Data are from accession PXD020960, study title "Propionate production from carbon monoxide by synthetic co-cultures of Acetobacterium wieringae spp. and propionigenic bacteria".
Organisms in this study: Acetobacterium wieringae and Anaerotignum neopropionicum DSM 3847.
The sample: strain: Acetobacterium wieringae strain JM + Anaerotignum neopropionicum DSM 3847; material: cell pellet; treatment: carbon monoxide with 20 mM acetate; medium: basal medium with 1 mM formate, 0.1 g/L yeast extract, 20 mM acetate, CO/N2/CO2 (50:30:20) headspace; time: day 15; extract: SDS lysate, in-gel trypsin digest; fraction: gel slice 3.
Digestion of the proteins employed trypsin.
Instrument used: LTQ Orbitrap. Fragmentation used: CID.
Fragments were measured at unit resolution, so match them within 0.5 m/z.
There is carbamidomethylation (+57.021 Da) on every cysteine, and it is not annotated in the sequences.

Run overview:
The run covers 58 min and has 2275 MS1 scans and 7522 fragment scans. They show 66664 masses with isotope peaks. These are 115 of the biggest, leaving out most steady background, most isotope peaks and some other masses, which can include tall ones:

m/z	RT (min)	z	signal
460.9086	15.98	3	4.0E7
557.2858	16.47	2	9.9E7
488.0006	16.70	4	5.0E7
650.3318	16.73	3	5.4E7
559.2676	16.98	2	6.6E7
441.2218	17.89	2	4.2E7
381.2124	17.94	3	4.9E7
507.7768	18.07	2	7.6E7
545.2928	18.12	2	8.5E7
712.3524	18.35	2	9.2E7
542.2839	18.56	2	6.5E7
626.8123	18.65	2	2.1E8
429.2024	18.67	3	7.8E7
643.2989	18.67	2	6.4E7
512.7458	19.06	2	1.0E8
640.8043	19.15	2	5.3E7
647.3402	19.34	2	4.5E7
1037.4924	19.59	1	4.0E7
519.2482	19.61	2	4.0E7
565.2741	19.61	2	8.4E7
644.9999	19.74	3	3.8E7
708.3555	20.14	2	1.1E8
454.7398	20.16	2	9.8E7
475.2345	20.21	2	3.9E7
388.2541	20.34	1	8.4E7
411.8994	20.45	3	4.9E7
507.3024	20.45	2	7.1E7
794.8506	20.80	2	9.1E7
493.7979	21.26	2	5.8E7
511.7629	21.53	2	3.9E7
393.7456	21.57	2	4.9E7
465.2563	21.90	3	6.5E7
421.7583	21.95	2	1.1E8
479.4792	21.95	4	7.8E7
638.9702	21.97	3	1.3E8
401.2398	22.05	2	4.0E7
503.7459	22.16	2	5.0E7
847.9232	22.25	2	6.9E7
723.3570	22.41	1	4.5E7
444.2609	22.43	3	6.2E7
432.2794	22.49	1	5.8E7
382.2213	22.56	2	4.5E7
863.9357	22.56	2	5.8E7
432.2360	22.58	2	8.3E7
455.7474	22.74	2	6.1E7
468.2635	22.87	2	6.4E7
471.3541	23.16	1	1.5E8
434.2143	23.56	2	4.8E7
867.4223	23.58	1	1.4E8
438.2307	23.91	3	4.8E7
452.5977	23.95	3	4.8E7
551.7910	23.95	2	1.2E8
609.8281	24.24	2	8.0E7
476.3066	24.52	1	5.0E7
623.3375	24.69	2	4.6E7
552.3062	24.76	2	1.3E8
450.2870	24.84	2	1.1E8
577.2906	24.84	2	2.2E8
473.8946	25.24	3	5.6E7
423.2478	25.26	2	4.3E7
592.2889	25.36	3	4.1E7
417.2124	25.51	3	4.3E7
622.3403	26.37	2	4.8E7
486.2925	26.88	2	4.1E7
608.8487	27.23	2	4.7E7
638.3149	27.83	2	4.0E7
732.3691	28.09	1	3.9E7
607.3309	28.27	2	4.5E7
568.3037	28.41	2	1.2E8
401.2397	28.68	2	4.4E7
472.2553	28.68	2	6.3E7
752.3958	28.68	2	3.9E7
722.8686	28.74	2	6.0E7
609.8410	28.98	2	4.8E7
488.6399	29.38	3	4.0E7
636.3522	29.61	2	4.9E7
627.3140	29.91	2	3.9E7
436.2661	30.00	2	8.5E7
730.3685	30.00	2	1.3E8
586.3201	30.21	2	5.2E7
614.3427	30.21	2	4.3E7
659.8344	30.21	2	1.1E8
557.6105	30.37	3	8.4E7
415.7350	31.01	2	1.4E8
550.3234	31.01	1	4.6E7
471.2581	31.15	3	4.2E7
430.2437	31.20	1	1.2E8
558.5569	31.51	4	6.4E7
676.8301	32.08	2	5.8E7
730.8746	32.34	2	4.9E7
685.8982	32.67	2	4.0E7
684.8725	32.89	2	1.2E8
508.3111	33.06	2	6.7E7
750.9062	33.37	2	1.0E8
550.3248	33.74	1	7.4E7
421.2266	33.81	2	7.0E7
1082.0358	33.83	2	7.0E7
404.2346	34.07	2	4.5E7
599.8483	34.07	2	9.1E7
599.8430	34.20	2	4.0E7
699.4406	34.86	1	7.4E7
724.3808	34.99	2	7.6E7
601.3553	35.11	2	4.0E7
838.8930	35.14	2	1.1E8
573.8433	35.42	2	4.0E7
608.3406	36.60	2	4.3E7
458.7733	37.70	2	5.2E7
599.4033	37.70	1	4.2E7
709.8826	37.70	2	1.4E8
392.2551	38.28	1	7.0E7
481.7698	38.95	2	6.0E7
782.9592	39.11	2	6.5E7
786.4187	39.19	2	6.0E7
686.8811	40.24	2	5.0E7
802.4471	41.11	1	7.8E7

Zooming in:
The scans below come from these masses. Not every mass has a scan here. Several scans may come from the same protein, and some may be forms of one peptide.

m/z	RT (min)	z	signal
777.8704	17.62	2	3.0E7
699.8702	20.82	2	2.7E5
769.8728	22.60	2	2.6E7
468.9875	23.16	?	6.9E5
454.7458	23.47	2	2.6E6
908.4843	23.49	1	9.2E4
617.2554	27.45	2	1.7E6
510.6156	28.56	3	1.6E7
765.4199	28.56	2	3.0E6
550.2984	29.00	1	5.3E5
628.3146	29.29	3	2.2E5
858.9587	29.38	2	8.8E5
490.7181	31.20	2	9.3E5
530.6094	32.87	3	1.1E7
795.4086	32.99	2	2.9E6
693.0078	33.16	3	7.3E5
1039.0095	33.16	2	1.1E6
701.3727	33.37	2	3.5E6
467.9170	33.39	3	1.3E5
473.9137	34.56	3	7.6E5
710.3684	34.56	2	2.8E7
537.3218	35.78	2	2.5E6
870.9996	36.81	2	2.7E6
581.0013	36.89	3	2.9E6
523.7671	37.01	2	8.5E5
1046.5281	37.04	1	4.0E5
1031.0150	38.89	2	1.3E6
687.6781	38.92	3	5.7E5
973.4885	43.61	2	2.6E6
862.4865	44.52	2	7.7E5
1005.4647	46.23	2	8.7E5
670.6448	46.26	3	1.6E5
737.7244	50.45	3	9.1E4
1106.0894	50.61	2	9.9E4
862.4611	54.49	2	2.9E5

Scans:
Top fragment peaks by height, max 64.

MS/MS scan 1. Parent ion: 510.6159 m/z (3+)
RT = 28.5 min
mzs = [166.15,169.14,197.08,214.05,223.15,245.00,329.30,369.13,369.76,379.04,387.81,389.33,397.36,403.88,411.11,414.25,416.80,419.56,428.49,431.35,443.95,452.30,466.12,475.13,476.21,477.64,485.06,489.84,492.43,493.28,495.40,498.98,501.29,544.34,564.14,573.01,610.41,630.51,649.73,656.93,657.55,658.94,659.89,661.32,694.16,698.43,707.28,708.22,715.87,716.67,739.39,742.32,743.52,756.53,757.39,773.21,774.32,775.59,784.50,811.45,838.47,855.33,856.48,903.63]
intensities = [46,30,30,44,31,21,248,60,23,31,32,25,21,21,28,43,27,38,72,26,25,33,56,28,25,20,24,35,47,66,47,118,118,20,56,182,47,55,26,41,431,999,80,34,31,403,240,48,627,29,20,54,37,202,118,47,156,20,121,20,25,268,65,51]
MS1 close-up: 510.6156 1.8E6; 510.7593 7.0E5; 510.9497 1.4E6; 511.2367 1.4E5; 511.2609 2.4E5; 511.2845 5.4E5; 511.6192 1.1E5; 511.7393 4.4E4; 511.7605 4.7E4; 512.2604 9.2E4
Top hit: VNGDQLFVPDAVKK
Match probability: 99%
Protein: Substrate-binding domain-containing protein (LNN31_13085, A0ABY6HBJ7, Acetobacterium wieringae)
Annotation: {"y6+": 657.55, "y6++": 329.30, "y7+": 756.53, "y8+": 903.63, "y8++": 452.30, "y10++": 573.01, "y11++": 630.51, "y12++": 658.94, "y13++": 715.87, "b2+": 214.05, "b7+": 774.32, "y13-H2O++ or y13-NH3++": 707.28, "y7+ iso1": 757.39}

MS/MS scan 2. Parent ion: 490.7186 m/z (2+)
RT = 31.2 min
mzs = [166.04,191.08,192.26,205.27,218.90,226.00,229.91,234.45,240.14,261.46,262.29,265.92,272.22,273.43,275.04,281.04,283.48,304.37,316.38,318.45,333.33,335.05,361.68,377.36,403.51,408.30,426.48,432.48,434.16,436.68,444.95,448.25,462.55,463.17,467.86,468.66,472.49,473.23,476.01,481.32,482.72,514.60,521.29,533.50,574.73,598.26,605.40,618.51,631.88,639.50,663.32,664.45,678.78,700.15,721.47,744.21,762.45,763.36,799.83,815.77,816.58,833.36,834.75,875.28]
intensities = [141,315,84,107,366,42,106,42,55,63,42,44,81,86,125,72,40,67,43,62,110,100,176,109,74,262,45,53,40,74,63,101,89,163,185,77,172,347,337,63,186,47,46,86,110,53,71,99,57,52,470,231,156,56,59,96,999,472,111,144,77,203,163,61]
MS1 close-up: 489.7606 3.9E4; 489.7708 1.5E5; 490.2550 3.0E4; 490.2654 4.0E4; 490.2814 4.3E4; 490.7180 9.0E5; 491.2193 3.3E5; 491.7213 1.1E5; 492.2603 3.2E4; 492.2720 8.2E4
Top hit: FAVMHNDF
Match probability: 95%
Protein: Substrate-binding domain-containing protein (LNN31_13085, A0ABY6HBJ7, Acetobacterium wieringae)
Annotation: {"y1+": 166.04, "y2+": 281.04, "y5+": 663.32, "y6+": 762.45, "y7+": 833.36, "b2+": 218.90, "a2+": 191.08, "b7++ or y7-H2O++": 408.30, "y5+ iso1": 664.45, "y6+ iso1": 763.36}

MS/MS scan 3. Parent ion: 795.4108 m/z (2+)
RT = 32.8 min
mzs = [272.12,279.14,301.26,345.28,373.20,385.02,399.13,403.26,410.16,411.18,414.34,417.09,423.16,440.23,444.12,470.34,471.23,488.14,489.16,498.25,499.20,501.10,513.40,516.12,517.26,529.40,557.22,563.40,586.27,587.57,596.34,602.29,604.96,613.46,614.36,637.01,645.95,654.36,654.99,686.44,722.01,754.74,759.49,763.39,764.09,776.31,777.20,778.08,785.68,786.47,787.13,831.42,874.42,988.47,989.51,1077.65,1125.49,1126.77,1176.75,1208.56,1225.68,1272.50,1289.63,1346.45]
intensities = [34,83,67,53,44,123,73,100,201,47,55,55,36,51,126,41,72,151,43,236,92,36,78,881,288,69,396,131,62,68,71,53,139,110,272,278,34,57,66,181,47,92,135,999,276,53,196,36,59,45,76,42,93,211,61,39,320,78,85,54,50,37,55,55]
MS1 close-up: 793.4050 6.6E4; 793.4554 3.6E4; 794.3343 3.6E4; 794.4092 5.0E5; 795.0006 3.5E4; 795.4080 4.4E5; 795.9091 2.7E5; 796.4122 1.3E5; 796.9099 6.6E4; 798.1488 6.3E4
Top hit: FAVM(ox)HNDFVVLGPK
Match probability: 99%
Protein: Substrate-binding domain-containing protein (LNN31_13085, A0ABY6HBJ7, Acetobacterium wieringae)
Annotation: {"y3+": 301.26, "y4+": 414.34, "y5+": 513.40, "y7+": 759.49, "y8+": 874.42, "y9+": 988.47, "y10+": 1125.49, "y10++": 563.40, "y11++": 637.01, "y12++": 686.44, "y13++": 722.01, "b5+": 602.29, "b7+": 831.42, "b11+": 1289.63, "b12+": 1346.45, "y9+ iso1": 989.51}

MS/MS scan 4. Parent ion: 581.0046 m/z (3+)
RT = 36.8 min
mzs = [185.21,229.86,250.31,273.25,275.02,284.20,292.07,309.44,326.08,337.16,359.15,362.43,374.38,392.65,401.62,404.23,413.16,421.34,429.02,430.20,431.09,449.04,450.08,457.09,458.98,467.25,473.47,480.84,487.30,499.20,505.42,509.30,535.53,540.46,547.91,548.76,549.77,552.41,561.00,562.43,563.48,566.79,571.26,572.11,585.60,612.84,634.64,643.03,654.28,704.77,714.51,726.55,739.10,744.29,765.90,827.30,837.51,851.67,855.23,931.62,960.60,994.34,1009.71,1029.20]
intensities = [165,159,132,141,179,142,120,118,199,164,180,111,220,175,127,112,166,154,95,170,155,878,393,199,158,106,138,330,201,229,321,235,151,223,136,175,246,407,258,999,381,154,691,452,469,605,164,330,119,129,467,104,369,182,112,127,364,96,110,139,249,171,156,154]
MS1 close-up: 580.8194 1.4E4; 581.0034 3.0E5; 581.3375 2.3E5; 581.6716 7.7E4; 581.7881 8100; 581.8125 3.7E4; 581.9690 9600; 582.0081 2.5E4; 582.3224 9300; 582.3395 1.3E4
Top hit: QVVTATADGAIAAVNVIK
Match probability: 99%
Protein: Thioredoxin reductase (trxB, A0ABY6HH66, Acetobacterium wieringae)
Annotation: {"y3+": 359.15, "y6+": 643.03, "y7+": 714.51, "y8+": 827.30, "y11++": 535.53, "y12++": 571.26, "b5+": 499.20, "b12++": 549.77, "b13++": 585.60, "b14++": 634.64, "b7-NH3+": 654.28, "b11-H2O++": 505.42}

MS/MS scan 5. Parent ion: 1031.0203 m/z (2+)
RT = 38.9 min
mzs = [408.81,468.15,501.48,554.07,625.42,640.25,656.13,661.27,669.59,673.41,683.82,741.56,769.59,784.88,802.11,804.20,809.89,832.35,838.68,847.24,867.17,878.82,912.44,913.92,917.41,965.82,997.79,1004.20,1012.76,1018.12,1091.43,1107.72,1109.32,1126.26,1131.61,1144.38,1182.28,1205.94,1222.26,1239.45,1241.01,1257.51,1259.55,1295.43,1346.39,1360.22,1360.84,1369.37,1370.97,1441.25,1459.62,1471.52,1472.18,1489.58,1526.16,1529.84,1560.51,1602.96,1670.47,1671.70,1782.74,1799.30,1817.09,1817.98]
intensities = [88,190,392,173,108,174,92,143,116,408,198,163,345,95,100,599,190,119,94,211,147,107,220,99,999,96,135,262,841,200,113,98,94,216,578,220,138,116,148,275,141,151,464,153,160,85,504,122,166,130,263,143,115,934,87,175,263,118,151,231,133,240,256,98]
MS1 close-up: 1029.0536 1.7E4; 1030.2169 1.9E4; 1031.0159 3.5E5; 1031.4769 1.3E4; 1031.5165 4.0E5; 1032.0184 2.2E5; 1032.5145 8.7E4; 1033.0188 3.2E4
Top hit: TDAGNLETQTIIMATGAEPK
Match probability: 99%
Protein: Thioredoxin reductase (trxB, A0ABY6HH66, Acetobacterium wieringae)
Annotation: {"y5+": 501.48, "y7+": 673.41, "y8+": 804.20, "y9+": 917.41, "y11+": 1131.61, "y12+": 1259.55, "y13+": 1360.84, "y14+": 1489.58, "y15+": 1602.96, "b11+": 1144.38, "b12+": 1257.51, "b14+": 1459.62, "b15+": 1560.51, "b6-H2O+": 554.07, "b9-H2O+": 912.44, "b12-H2O+": 1239.45, "b17-NH3+": 1671.70, "b8+ or y15++": 802.11}

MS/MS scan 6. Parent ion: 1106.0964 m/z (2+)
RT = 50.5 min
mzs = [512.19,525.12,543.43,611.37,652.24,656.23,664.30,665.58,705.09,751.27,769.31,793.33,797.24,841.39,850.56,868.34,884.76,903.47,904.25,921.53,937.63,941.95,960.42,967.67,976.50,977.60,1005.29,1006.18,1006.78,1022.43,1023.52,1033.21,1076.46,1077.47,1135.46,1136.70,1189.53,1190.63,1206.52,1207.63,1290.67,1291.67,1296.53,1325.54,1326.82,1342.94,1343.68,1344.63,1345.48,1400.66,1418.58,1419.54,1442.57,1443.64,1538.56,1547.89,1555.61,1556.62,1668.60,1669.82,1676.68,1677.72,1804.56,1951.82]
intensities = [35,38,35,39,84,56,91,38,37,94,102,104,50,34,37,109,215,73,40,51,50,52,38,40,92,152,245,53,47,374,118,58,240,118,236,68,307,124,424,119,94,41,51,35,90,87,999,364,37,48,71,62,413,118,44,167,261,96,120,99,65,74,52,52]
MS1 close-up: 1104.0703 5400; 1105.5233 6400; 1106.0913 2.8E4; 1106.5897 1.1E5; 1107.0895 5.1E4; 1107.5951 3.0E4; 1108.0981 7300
Top hit: AGEADVLLVHAITQEEQFIK
Match probability: 90%
Protein: Substrate-binding domain-containing protein (LNN31_13085, A0ABY6HBJ7, Acetobacterium wieringae)
Annotation: {"y5+": 664.30, "y6+": 793.33, "y7+": 921.53, "y8+": 1022.43, "y9+": 1135.46, "y10+": 1206.52, "y11+": 1343.68, "y12+": 1442.57, "y13+": 1555.61, "y15++": 884.76, "y16++": 941.95, "y17++": 977.60, "b7+": 656.23, "b8+": 769.31, "b9+": 868.34, "b11+": 1076.46, "b12+": 1189.53, "b13+": 1290.67, "b14+": 1418.58, "b15+": 1547.89, "b16+": 1676.68, "b18+": 1951.82, "b18++": 976.50, "y11-H2O+": 1325.54, "b6-H2O+": 525.12, "b8-H2O+": 751.27, "b14-H2O+": 1400.66, "b10+ or y8-NH3+": 1005.29, "y8+ iso1": 1023.52, "b11+ iso1": 1077.47, "b12+ iso1": 1190.63, "y10+ iso1": 1207.63, "b13+ iso1": 1291.67, "y11+ iso1": 1344.63, "b14+ iso1": 1419.54, "y12+ iso1": 1443.64, "y13+ iso1": 1556.62, "b16+ iso1": 1677.72}

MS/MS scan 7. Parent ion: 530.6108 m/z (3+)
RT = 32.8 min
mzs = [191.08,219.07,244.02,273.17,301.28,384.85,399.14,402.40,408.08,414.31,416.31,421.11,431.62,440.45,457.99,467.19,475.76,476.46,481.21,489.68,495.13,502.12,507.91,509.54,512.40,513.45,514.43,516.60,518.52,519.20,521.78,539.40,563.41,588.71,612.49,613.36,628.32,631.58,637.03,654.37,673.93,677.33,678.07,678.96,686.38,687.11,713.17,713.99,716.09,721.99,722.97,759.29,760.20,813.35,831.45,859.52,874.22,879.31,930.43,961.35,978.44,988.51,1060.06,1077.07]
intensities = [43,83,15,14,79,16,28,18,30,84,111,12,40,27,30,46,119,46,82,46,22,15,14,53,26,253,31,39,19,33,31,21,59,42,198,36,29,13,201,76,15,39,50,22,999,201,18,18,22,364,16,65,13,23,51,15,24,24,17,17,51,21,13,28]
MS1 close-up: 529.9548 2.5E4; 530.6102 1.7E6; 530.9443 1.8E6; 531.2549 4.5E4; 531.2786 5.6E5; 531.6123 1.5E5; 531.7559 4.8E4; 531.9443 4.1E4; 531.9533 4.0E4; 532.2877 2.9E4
Same neutral mass as scan 3, in a different charge state and at about the same time. The peaks in common include scan 3's y3+, y4+, y5+, y9+, y10++, y11++, y12++ and y13++.
Top hit: FAVM(ox)HNDFVVLGPK
Match probability: 99%
Protein: Substrate-binding domain-containing protein (LNN31_13085, A0ABY6HBJ7, Acetobacterium wieringae)
Annotation: {"y3+": 301.28, "y4+": 414.31, "y5+": 513.45, "y6+": 612.49, "y9+": 988.51, "y10++": 563.41, "y11++": 637.03, "y12++": 686.38, "y13++": 721.99, "b2+": 219.07, "b7+": 831.45, "b7++": 416.31, "b8+": 978.44, "b8++": 489.68, "b9++": 539.40, "y13-H2O+++": 475.76, "b7-H2O+": 813.35, "a2+": 191.08, "y5+ iso1": 514.43, "y6+ iso1": 613.36}

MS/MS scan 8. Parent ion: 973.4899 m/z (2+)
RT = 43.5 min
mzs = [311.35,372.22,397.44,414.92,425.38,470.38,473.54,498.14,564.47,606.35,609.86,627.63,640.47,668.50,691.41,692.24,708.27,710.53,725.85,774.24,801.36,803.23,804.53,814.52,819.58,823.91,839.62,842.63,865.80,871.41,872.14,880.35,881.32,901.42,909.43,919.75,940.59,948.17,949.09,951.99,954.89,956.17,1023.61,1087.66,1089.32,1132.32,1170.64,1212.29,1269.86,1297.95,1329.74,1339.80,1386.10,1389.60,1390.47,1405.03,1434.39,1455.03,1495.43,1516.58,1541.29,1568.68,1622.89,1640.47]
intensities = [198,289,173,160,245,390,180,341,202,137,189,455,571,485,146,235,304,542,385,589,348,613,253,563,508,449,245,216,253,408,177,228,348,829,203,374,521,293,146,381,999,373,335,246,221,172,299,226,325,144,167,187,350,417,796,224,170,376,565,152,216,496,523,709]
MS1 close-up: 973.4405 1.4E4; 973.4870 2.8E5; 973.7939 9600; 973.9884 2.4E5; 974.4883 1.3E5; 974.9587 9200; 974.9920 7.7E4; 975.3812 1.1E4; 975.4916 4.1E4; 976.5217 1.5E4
Top hit: no confident match

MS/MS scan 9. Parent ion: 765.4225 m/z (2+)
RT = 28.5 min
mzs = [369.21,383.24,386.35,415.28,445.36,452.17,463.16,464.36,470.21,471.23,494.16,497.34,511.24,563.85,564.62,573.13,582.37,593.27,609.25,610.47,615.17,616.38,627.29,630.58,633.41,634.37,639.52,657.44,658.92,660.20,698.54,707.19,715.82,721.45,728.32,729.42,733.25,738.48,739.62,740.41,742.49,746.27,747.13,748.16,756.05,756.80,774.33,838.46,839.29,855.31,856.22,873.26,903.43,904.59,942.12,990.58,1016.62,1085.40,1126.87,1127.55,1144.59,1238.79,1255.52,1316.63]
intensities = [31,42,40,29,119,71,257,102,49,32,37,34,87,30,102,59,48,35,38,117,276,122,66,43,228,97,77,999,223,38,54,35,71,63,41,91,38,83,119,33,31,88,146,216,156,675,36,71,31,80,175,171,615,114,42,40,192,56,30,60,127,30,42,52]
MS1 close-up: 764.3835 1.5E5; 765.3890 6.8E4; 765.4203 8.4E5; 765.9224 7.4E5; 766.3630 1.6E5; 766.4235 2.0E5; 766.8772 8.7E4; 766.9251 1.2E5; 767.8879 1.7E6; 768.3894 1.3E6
Same neutral mass as scan 1, in a different charge state and at about the same time. Recurring here: that scan's b7+, y6+, y8+, y12++ and y13++.
Top hit: VNGDQLFVPDAVKK
Match probability: 99%
Protein: Substrate-binding domain-containing protein (LNN31_13085, A0ABY6HBJ7, Acetobacterium wieringae)
Annotation: {"y4+": 445.36, "y6+": 657.44, "y8+": 903.43, "y9+": 1016.62, "y10+": 1144.59, "y12+": 1316.63, "y12++": 658.92, "y13++": 715.82, "b6+": 627.29, "b7+": 774.33, "b8+": 873.26, "b10+": 1085.40, "b12+": 1255.52, "y7-H2O+": 738.48, "y10-NH3+": 1127.55, "b4-NH3+": 369.21, "b5-NH3+": 497.34, "b6-H2O+": 609.25, "b8-H2O+": 855.31, "a7+": 746.27, "p-H2O++": 756.80, "y8+ iso1": 904.59}

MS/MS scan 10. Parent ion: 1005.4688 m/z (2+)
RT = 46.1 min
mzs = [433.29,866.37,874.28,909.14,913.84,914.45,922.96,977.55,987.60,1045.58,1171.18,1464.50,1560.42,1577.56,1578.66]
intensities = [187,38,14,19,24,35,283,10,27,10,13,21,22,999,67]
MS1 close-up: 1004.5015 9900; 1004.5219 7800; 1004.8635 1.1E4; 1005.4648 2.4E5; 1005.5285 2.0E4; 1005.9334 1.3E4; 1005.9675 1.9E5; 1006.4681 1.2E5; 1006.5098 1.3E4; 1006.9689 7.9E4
Top hit: DYLITDDEM(ox)HTNIPGIF
Match probability: 90%
Protein: Thioredoxin reductase (trxB, A0ABY6HH66, Acetobacterium wieringae)
Annotation: {"y4+": 433.29, "y9+": 1045.58, "b12+": 1464.50, "b13+": 1577.56, "b16++": 922.96, "b13-NH3+": 1560.42, "b16-H2O++": 913.84, "b13+ iso1": 1578.66}

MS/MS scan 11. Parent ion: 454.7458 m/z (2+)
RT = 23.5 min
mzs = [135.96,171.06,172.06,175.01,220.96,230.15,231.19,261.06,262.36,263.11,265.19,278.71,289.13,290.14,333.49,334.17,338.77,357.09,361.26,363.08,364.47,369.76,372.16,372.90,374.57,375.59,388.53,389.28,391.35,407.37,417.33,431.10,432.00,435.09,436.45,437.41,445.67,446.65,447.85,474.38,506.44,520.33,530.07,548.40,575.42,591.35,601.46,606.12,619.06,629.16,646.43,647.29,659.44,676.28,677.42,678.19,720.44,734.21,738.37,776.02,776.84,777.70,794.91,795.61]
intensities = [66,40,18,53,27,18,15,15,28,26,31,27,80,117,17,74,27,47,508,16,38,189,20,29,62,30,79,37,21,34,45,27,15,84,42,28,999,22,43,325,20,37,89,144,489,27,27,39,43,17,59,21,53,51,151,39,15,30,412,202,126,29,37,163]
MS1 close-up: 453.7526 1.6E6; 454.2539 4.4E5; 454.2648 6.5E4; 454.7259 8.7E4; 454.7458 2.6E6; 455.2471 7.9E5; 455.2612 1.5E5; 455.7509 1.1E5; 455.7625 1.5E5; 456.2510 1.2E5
Top hit: LGYTLADR
Match probability: 99%
Protein: Substrate-binding domain-containing protein (LNN31_13085, A0ABY6HBJ7, Acetobacterium wieringae)
Annotation: {"y1+": 175.01, "y2+": 290.14, "y3+": 361.26, "y4+": 474.38, "y5+": 575.42, "y6+": 738.37, "y6++": 369.76, "y7+": 795.61, "b2+": 171.06, "b3+": 334.17, "b4+": 435.09, "b5+": 548.40, "y6-H2O+": 720.44, "b4-H2O+": 417.33, "b6-H2O+": 601.46, "p-H2O++": 445.67, "immonium Y": 135.96}

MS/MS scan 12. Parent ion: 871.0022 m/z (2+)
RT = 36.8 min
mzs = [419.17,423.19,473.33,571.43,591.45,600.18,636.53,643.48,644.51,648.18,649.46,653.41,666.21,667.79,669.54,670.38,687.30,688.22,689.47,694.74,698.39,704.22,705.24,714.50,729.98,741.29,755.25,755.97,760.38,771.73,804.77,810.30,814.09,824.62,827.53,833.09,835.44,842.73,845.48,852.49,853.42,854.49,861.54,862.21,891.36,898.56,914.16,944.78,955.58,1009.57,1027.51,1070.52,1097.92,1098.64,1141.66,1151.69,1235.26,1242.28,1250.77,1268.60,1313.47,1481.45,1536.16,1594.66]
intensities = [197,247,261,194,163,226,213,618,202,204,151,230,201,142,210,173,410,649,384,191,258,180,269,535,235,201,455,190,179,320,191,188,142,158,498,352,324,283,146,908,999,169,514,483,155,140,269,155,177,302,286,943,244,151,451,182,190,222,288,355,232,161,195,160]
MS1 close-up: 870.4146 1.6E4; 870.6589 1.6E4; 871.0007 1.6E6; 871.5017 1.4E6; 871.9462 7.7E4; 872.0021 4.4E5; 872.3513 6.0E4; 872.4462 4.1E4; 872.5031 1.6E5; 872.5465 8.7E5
Same neutral mass as scan 4, at another charge and at about the same time. Recurring here: that scan's y6+, y7+, y8+ and y12++.
Top hit: QVVTATADGAIAAVNVIK
Match probability: 99%
Protein: Thioredoxin reductase (trxB, A0ABY6HH66, Acetobacterium wieringae)
Annotation: {"y4+": 473.33, "y6+": 643.48, "y7+": 714.50, "y8+": 827.53, "y9+": 898.56, "y10+": 955.58, "y11+": 1070.52, "y12+": 1141.66, "y12++": 571.43, "b6+": 600.18, "b11+": 1027.51, "b12+": 1098.64, "b14+": 1268.60, "b7-H2O+": 653.41, "b11-H2O+": 1009.57, "b13-H2O+": 1151.69, "b14-H2O+": 1250.77, "p-H2O++": 861.54, "y6+ iso1": 644.51}

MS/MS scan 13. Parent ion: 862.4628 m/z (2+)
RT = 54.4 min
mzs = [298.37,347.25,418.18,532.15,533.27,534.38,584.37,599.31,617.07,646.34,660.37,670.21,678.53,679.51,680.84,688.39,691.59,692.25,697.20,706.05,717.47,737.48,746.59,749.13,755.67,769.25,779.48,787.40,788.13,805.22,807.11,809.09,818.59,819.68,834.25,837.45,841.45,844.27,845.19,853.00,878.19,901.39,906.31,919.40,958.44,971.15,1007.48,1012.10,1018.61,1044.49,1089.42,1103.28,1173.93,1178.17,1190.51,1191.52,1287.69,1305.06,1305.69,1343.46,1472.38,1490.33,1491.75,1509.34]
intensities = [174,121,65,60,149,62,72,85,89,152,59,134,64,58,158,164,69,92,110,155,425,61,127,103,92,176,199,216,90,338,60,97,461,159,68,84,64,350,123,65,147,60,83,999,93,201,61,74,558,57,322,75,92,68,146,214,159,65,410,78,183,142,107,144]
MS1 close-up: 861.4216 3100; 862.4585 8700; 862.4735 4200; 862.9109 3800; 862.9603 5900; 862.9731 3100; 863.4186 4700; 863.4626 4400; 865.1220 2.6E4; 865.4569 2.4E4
Top hit: unidentified

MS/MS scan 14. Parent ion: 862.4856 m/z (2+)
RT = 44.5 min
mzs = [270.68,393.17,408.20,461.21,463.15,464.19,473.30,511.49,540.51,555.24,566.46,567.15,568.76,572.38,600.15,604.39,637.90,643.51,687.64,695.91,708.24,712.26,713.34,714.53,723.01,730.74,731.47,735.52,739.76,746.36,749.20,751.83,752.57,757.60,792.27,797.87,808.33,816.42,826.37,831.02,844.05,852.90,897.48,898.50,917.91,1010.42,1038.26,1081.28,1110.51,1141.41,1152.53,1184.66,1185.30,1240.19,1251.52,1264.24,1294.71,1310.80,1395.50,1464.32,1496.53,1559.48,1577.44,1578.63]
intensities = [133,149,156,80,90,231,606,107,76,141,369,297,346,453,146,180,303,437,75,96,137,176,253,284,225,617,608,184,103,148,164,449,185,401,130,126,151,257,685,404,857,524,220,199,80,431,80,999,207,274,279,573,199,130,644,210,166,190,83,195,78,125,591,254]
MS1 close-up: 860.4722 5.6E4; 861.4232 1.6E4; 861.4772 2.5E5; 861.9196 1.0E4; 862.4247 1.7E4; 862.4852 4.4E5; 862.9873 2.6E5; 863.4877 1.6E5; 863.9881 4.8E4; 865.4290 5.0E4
Relative to scan 12, the neutral mass is about 17.03 Da lighter. Recurring here: that scan's y4+, y6+, y7+ and y12+. Shifted by that mass: that scan's b11+ to 1010.42, b12+ to 1081.28, b14+ to 1251.52.
Top hit: (pyro)-QVVTATADGAIAAVNVIK
Match probability: 99%
Protein: Thioredoxin reductase (trxB, A0ABY6HH66, Acetobacterium wieringae)
Annotation: {"y4+": 473.30, "y5+": 572.38, "y6+": 643.51, "y7+": 714.53, "y12+": 1141.41, "y15++": 708.24, "y16++": 757.60, "b9+": 826.37, "b10+": 897.48, "b11+": 1010.42, "b12+": 1081.28, "b13+": 1152.53, "b14+": 1251.52, "y16-NH3+": 1496.53, "b4-H2O+": 393.17, "b5-H2O+": 464.19, "b9-H2O+": 808.33, "a6+ or y5-NH3+": 555.24}

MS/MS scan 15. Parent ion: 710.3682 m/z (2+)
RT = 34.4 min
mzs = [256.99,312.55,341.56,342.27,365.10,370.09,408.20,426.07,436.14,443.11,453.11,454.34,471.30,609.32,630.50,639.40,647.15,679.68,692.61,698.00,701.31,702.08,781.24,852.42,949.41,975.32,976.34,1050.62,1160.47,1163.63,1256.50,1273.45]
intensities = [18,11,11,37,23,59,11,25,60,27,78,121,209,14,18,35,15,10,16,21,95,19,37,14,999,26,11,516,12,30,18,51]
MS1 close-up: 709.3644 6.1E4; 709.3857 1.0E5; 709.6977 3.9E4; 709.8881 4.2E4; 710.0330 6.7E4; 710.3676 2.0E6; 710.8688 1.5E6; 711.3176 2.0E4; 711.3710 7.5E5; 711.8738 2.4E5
Top hit: AANITPAGDWYIK
Match probability: 99%
Protein: Substrate-binding domain-containing protein (LNN31_13085, A0ABY6HBJ7, Acetobacterium wieringae)
Annotation: {"y4+": 609.32, "y6+": 781.24, "y8+": 949.41, "y9+": 1050.62, "y10+": 1163.63, "b4+": 370.09, "b5+": 471.30, "b11+": 1160.47, "b12+": 1273.45, "b5-H2O+": 453.11, "b5-NH3+": 454.34, "a4+": 342.27, "a5+": 443.11, "p-H2O++": 701.31}

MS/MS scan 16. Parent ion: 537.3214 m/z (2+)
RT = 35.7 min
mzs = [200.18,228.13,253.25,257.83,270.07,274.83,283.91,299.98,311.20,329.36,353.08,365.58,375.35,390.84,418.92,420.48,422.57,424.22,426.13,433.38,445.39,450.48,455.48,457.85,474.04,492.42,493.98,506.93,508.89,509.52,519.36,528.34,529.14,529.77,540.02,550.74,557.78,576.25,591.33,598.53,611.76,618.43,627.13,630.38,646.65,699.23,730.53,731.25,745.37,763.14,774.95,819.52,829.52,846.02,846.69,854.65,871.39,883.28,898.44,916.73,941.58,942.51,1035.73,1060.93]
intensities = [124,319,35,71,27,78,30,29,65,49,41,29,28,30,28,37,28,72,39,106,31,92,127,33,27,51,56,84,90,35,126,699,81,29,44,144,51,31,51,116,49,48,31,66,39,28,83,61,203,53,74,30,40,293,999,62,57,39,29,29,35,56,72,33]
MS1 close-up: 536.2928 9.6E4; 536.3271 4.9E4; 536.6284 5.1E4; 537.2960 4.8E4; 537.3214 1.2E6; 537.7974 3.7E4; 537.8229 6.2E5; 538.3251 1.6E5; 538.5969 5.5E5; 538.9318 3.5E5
Top hit: no reliable match

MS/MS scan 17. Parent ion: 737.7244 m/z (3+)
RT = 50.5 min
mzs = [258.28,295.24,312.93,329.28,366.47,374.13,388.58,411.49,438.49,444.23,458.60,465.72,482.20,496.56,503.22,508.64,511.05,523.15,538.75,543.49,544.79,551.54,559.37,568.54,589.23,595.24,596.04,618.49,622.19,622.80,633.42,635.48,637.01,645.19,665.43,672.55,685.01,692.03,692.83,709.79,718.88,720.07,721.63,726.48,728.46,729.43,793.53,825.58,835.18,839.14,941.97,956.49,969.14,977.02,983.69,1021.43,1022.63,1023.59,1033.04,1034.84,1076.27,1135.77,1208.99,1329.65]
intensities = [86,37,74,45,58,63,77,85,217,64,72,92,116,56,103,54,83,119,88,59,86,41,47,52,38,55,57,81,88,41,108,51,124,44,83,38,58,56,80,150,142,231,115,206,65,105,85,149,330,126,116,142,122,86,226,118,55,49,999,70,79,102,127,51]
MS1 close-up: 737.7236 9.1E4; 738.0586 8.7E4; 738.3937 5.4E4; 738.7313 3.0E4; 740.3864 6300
The same neutral mass as scan 6, in a different charge state and at about the same time. Shared peaks include scan 6's y6+, y9+ and y16++.
Top hit: AGEADVLLVHAITQEEQFIK
Match probability: 99%
Protein: Substrate-binding domain-containing protein (LNN31_13085, A0ABY6HBJ7, Acetobacterium wieringae)
Annotation: {"y6+": 793.53, "y9+": 1135.77, "y9++": 568.54, "y11++": 672.55, "y14++": 835.18, "y16++": 941.97, "b3+": 258.28, "b4+": 329.28, "b5+": 444.23, "b10++": 503.22, "b11++": 538.75, "b14++": 709.79, "b16++": 839.14, "b19++": 1033.04, "b13-H2O++": 637.01}

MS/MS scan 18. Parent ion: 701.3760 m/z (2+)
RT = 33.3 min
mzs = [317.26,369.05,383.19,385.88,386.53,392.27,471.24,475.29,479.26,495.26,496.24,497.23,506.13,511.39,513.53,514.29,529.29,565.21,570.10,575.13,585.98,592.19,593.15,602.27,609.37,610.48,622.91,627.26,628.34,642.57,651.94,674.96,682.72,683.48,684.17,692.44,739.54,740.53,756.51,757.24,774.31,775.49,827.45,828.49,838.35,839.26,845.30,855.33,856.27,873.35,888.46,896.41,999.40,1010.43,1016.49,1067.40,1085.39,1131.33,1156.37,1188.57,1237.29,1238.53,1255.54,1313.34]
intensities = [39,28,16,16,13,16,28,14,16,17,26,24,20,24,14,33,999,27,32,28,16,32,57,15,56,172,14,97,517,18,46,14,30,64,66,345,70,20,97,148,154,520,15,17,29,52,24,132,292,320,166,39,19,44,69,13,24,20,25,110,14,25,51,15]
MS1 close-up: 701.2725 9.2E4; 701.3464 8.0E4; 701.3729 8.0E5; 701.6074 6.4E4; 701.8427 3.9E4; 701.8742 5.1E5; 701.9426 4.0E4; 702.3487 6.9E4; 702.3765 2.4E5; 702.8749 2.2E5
Against scan 1, the neutral mass is about 128.09 Da lighter. The peaks in common include that scan's b7+. Moved by the same mass, divided by the ion's charge: scan 1's y6+ to 529.29 (y5+ here), y7+ to 628.34 (y6+ here), y8+ to 775.49 (y7+ here), y13++ to 651.94 (y12++ here).
Top hit: VNGDQLFVPDAVK
Match probability: 99%
Protein: Substrate-binding domain-containing protein (LNN31_13085, A0ABY6HBJ7, Acetobacterium wieringae)
Annotation: {"y3+": 317.26, "y5+": 529.29, "y6+": 628.34, "y7+": 775.49, "y8+": 888.46, "y9+": 1016.49, "y11+": 1188.57, "y12++": 651.94, "b5+": 514.29, "b6+": 627.26, "b7+": 774.31, "b8+": 873.35, "b10+": 1085.39, "b11+": 1156.37, "b12+": 1255.54, "b4-NH3+": 369.05, "b5-H2O+": 496.24, "b6-H2O+": 609.37, "b7-NH3+": 757.24, "b8-H2O+": 855.33, "b8-NH3+": 856.27, "b12-NH3+": 1238.53, "a8+": 845.30, "p-H2O++": 692.44}

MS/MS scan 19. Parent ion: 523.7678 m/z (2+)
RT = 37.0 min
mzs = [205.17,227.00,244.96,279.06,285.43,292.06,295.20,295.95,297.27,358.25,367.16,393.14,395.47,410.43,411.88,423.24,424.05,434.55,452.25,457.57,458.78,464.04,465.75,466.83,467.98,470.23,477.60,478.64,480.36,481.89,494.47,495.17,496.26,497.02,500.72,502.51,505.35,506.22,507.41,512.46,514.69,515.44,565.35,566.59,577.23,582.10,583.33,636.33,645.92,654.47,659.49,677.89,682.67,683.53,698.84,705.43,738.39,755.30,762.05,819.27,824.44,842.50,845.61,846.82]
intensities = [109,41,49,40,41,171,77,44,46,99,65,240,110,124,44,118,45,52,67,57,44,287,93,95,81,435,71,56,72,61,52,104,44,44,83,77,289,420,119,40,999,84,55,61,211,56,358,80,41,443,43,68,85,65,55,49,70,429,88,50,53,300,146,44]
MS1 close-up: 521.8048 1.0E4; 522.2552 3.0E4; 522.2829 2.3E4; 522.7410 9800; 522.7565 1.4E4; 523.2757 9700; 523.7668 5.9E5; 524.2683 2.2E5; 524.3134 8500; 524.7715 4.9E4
Top hit: GGIGGQIATSW
Match probability: 99%
Protein: Thioredoxin reductase (trxB, A0ABY6HH66, Acetobacterium wieringae)
Annotation: {"y1+": 205.17, "y2+": 292.06, "y3+": 393.14, "y4+": 464.04, "y5+": 577.23, "y6+": 705.43, "y8+": 819.27, "b6+": 470.23, "b7+": 583.33, "b8+": 654.47, "b9+": 755.30, "b10+": 842.50, "b6-H2O+": 452.25, "b7-H2O+": 565.35, "b8-H2O+": 636.33, "b9-NH3+": 738.39, "b10-H2O+": 824.44, "p-H2O++": 514.69}

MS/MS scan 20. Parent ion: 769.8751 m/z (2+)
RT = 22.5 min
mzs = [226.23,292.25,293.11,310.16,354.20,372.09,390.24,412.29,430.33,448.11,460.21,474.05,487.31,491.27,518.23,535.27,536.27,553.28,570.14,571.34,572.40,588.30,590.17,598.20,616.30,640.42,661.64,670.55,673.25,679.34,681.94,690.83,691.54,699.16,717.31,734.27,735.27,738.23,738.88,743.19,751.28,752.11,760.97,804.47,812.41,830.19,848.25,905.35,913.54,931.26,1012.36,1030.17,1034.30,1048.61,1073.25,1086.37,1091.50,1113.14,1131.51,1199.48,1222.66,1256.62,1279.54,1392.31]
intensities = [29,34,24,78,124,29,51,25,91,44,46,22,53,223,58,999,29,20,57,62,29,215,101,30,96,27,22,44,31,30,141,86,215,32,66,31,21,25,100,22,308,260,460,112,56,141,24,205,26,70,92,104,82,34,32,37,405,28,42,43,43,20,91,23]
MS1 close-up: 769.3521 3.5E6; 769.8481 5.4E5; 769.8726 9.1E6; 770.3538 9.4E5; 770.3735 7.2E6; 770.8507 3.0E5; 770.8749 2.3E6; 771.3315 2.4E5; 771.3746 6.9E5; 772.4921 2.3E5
Top hit: TGTGMGETLTVTNEK
Match probability: 99%
Protein: Substrate-binding domain-containing protein (LNN31_13085, A0ABY6HBJ7, Acetobacterium wieringae)
Annotation: {"y3+": 390.24, "y4+": 491.27, "y5+": 590.17, "y6+": 691.54, "y7+": 804.47, "y8+": 905.35, "y9+": 1034.30, "y10+": 1091.50, "y11+": 1222.66, "y12+": 1279.54, "y12++": 640.42, "y13++": 690.83, "b5+": 448.11, "b9+": 848.25, "b11+": 1048.61, "y3-H2O+": 372.09, "y6-H2O+": 673.25, "y13-H2O++": 681.94, "b5-H2O+": 430.33, "b6-H2O+": 487.31, "b7-H2O+": 616.30, "b8-H2O+": 717.31, "b9-H2O+": 830.19, "b10-H2O+": 931.26, "b12-H2O+": 1131.51, "p-H2O++": 760.97}

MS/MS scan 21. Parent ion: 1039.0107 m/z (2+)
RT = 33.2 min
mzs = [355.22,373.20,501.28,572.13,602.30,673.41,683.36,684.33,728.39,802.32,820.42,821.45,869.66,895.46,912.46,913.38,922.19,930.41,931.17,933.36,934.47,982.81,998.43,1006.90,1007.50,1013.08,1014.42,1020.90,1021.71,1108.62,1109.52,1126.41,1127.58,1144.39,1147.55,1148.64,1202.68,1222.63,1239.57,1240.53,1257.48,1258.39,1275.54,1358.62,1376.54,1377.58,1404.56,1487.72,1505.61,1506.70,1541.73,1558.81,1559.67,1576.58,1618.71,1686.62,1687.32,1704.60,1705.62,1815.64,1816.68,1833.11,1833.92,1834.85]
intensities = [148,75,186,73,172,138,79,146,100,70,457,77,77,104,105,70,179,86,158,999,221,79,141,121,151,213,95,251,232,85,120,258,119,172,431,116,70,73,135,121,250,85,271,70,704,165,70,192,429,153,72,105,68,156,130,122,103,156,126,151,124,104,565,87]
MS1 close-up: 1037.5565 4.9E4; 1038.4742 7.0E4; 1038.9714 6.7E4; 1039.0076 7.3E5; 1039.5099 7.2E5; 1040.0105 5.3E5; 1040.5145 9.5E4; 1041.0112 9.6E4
Against scan 5, this peptide measures about 15.98 Da heavier. The peaks in common include scan 5's b11+, b12+, y5+ and y7+. Moved by the same mass: that scan's b15+ to 1576.58, y8+ to 820.42, y9+ to 933.36, y11+ to 1147.55, y12+ to 1275.54.
Top hit: TDAGNLETQTIIM(ox)ATGAEPK
Match probability: 99%
Protein: Thioredoxin reductase (trxB, A0ABY6HH66, Acetobacterium wieringae)
Annotation: {"y3+": 373.20, "y5+": 501.28, "y6+": 602.30, "y7+": 673.41, "y8+": 820.42, "y9+": 933.36, "y11+": 1147.55, "y12+": 1275.54, "y13+": 1376.54, "y14+": 1505.61, "y15+": 1618.71, "y17++": 895.46, "y18++": 931.17, "b6+": 572.13, "b9+": 930.41, "b11+": 1144.39, "b12+": 1257.48, "b13+": 1404.56, "b15+": 1576.58, "b17+": 1704.60, "b18+": 1833.92, "y3-H2O+": 355.22, "y13-H2O+": 1358.62, "y14-H2O+": 1487.72, "b7-H2O+": 683.36, "b7-NH3+": 684.33, "b9-H2O+": 912.46, "b10-NH3+": 1014.42, "b11-H2O+": 1126.41, "b12-H2O+": 1239.57, "b17-H2O+": 1686.62, "b18-H2O+": 1815.64, "y8+ iso1": 821.45, "y9+ iso1": 934.47, "b11-H2O+ iso1": 1127.58, "y11+ iso1": 1148.64, "b12+ iso1": 1258.39, "y13+ iso1": 1377.58, "y14+ iso1": 1506.70, "b17+ iso1": 1705.62, "b18+ iso1": 1834.85}

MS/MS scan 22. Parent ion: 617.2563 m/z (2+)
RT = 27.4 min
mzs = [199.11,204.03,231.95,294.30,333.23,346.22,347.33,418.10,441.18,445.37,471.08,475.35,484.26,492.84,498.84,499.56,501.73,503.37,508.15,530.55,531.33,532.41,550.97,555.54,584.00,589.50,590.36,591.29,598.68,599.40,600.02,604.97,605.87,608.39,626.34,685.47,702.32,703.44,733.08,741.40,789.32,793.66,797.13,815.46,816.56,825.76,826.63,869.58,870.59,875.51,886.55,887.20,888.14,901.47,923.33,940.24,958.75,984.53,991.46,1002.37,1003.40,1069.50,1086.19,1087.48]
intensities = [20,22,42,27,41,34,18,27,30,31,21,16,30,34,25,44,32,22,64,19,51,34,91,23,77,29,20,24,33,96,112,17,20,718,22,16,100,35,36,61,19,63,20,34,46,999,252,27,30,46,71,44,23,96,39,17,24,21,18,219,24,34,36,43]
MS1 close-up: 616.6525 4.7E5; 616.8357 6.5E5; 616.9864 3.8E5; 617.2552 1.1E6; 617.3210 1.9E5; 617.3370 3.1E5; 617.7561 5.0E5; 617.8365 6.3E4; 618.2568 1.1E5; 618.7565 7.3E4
Top hit: CATCDANFFK
Match probability: 99%
Protein: Thioredoxin reductase (trxB, A0ABY6HH66, Acetobacterium wieringae)
Annotation: {"y2+": 294.30, "y3+": 441.18, "y4+": 555.54, "y5+": 626.34, "y6+": 741.40, "y7+": 901.47, "y8+": 1002.37, "b3+": 333.23, "b9+": 1087.48, "y8-H2O+": 984.53, "b8-NH3+": 923.33, "b9-H2O+": 1069.50, "a2+": 204.03, "p-H2O++": 608.39, "y8+ iso1": 1003.40}

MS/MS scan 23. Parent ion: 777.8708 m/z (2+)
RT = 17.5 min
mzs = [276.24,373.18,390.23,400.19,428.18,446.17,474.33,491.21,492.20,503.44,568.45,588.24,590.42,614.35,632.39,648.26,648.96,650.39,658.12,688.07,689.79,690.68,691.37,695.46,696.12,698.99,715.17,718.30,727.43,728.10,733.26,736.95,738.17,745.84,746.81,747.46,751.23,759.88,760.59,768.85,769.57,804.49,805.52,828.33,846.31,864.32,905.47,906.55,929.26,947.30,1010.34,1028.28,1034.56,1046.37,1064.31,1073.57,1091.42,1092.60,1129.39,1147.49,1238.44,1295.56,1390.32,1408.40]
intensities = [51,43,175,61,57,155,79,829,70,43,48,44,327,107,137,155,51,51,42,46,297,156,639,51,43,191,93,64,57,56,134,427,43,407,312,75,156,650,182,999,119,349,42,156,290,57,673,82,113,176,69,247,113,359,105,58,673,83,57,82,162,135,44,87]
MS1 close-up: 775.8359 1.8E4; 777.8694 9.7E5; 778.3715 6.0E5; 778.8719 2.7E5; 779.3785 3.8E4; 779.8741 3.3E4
Relative to scan 20, this peptide measures about 15.99 Da heavier. Shared peaks include that scan's y3+, y4+, y5+, y6+, y7+, y8+, y9+ and y10+. Shifted by that mass, divided by the ion's charge: that scan's b9+ to 864.32, b11+ to 1064.31, y11+ to 1238.44, y12+ to 1295.56, y12++ to 648.26.
Top hit: TGTGM(ox)GETLTVTNEK
Match probability: 99%
Protein: Substrate-binding domain-containing protein (LNN31_13085, A0ABY6HBJ7, Acetobacterium wieringae)
Annotation: {"y2+": 276.24, "y3+": 390.23, "y4+": 491.21, "y5+": 590.42, "y6+": 691.37, "y7+": 804.49, "y8+": 905.47, "y9+": 1034.56, "y10+": 1091.42, "y11+": 1238.44, "y12+": 1295.56, "y12++": 648.26, "y13++": 698.99, "y14++": 727.43, "b7+": 650.39, "b8+": 751.23, "b9+": 864.32, "b11+": 1064.31, "b14+": 1408.40, "y3-NH3+": 373.18, "y4-NH3+": 474.33, "y10-H2O+": 1073.57, "y13-H2O++": 689.79, "y14-H2O++": 718.30, "b5-H2O+": 446.17, "b7-H2O+": 632.39, "b8-H2O+": 733.26, "b9-H2O+": 846.31, "b10-H2O+": 947.30, "b11-H2O+": 1046.37, "b12-H2O+": 1147.49, "p-H2O++": 768.85, "y4+ iso1": 492.20, "y7+ iso1": 805.52, "y8+ iso1": 906.55, "y10+ iso1": 1092.60}

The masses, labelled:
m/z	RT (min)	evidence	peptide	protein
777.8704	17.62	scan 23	TGTGM(ox)GETLTVTNEK	Substrate-binding domain-containing protein (A0ABY6HBJ7)
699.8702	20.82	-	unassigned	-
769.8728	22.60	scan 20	TGTGMGETLTVTNEK	Substrate-binding domain-containing protein (A0ABY6HBJ7)
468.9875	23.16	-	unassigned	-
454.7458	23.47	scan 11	LGYTLADR	Substrate-binding domain-containing protein (A0ABY6HBJ7)
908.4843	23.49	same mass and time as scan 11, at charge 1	LGYTLADR	Substrate-binding domain-containing protein (A0ABY6HBJ7)
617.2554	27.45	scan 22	CATCDANFFK	trxB
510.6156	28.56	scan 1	VNGDQLFVPDAVKK	Substrate-binding domain-containing protein (A0ABY6HBJ7)
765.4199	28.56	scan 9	VNGDQLFVPDAVKK	Substrate-binding domain-containing protein (A0ABY6HBJ7)
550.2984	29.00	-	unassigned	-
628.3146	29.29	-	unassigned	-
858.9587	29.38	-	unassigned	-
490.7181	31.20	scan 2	FAVMHNDF	Substrate-binding domain-containing protein (A0ABY6HBJ7)
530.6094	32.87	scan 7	FAVM(ox)HNDFVVLGPK	Substrate-binding domain-containing protein (A0ABY6HBJ7)
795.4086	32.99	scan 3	FAVM(ox)HNDFVVLGPK	Substrate-binding domain-containing protein (A0ABY6HBJ7)
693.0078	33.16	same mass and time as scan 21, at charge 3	TDAGNLETQTIIM(ox)ATGAEPK	trxB
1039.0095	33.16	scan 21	TDAGNLETQTIIM(ox)ATGAEPK	trxB
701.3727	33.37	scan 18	VNGDQLFVPDAVK	Substrate-binding domain-containing protein (A0ABY6HBJ7)
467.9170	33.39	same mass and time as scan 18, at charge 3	VNGDQLFVPDAVK	Substrate-binding domain-containing protein (A0ABY6HBJ7)
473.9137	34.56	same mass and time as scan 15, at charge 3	AANITPAGDWYIK	Substrate-binding domain-containing protein (A0ABY6HBJ7)
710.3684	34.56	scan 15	AANITPAGDWYIK	Substrate-binding domain-containing protein (A0ABY6HBJ7)
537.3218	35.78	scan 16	unassigned	-
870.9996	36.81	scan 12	QVVTATADGAIAAVNVIK	trxB
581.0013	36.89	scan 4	QVVTATADGAIAAVNVIK	trxB
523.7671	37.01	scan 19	GGIGGQIATSW	trxB
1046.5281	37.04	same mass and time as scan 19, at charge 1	GGIGGQIATSW	trxB
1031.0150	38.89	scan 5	TDAGNLETQTIIMATGAEPK	trxB
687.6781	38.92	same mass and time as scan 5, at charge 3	TDAGNLETQTIIMATGAEPK	trxB
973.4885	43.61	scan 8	unassigned	-
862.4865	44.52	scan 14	(pyro)-QVVTATADGAIAAVNVIK	trxB
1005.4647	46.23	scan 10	DYLITDDEM(ox)HTNIPGIF	trxB
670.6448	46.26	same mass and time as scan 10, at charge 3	DYLITDDEM(ox)HTNIPGIF	trxB
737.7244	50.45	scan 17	AGEADVLLVHAITQEEQFIK	Substrate-binding domain-containing protein (A0ABY6HBJ7)
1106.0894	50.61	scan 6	AGEADVLLVHAITQEEQFIK	Substrate-binding domain-containing protein (A0ABY6HBJ7)
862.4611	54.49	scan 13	unassigned	-

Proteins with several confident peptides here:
- Scans 1, 2, 3, 6, 7, 9, 11, 15, 17, 18, 20 and 23: 8 peptides of Substrate-binding domain-containing protein (LNN31_13085, A0ABY6HBJ7, Acetobacterium wieringae). These scans cover residues 84-103, 111-124, 171-206 and 272-285 of its 285 residues.
- Scans 4, 5, 10, 12, 14, 19, 21 and 22: 5 peptides of Thioredoxin reductase (trxB, A0ABY6HH66, Acetobacterium wieringae). These scans cover residues 34-44, 95-114, 132-141, 254-270 and 282-299 of its 305 residues.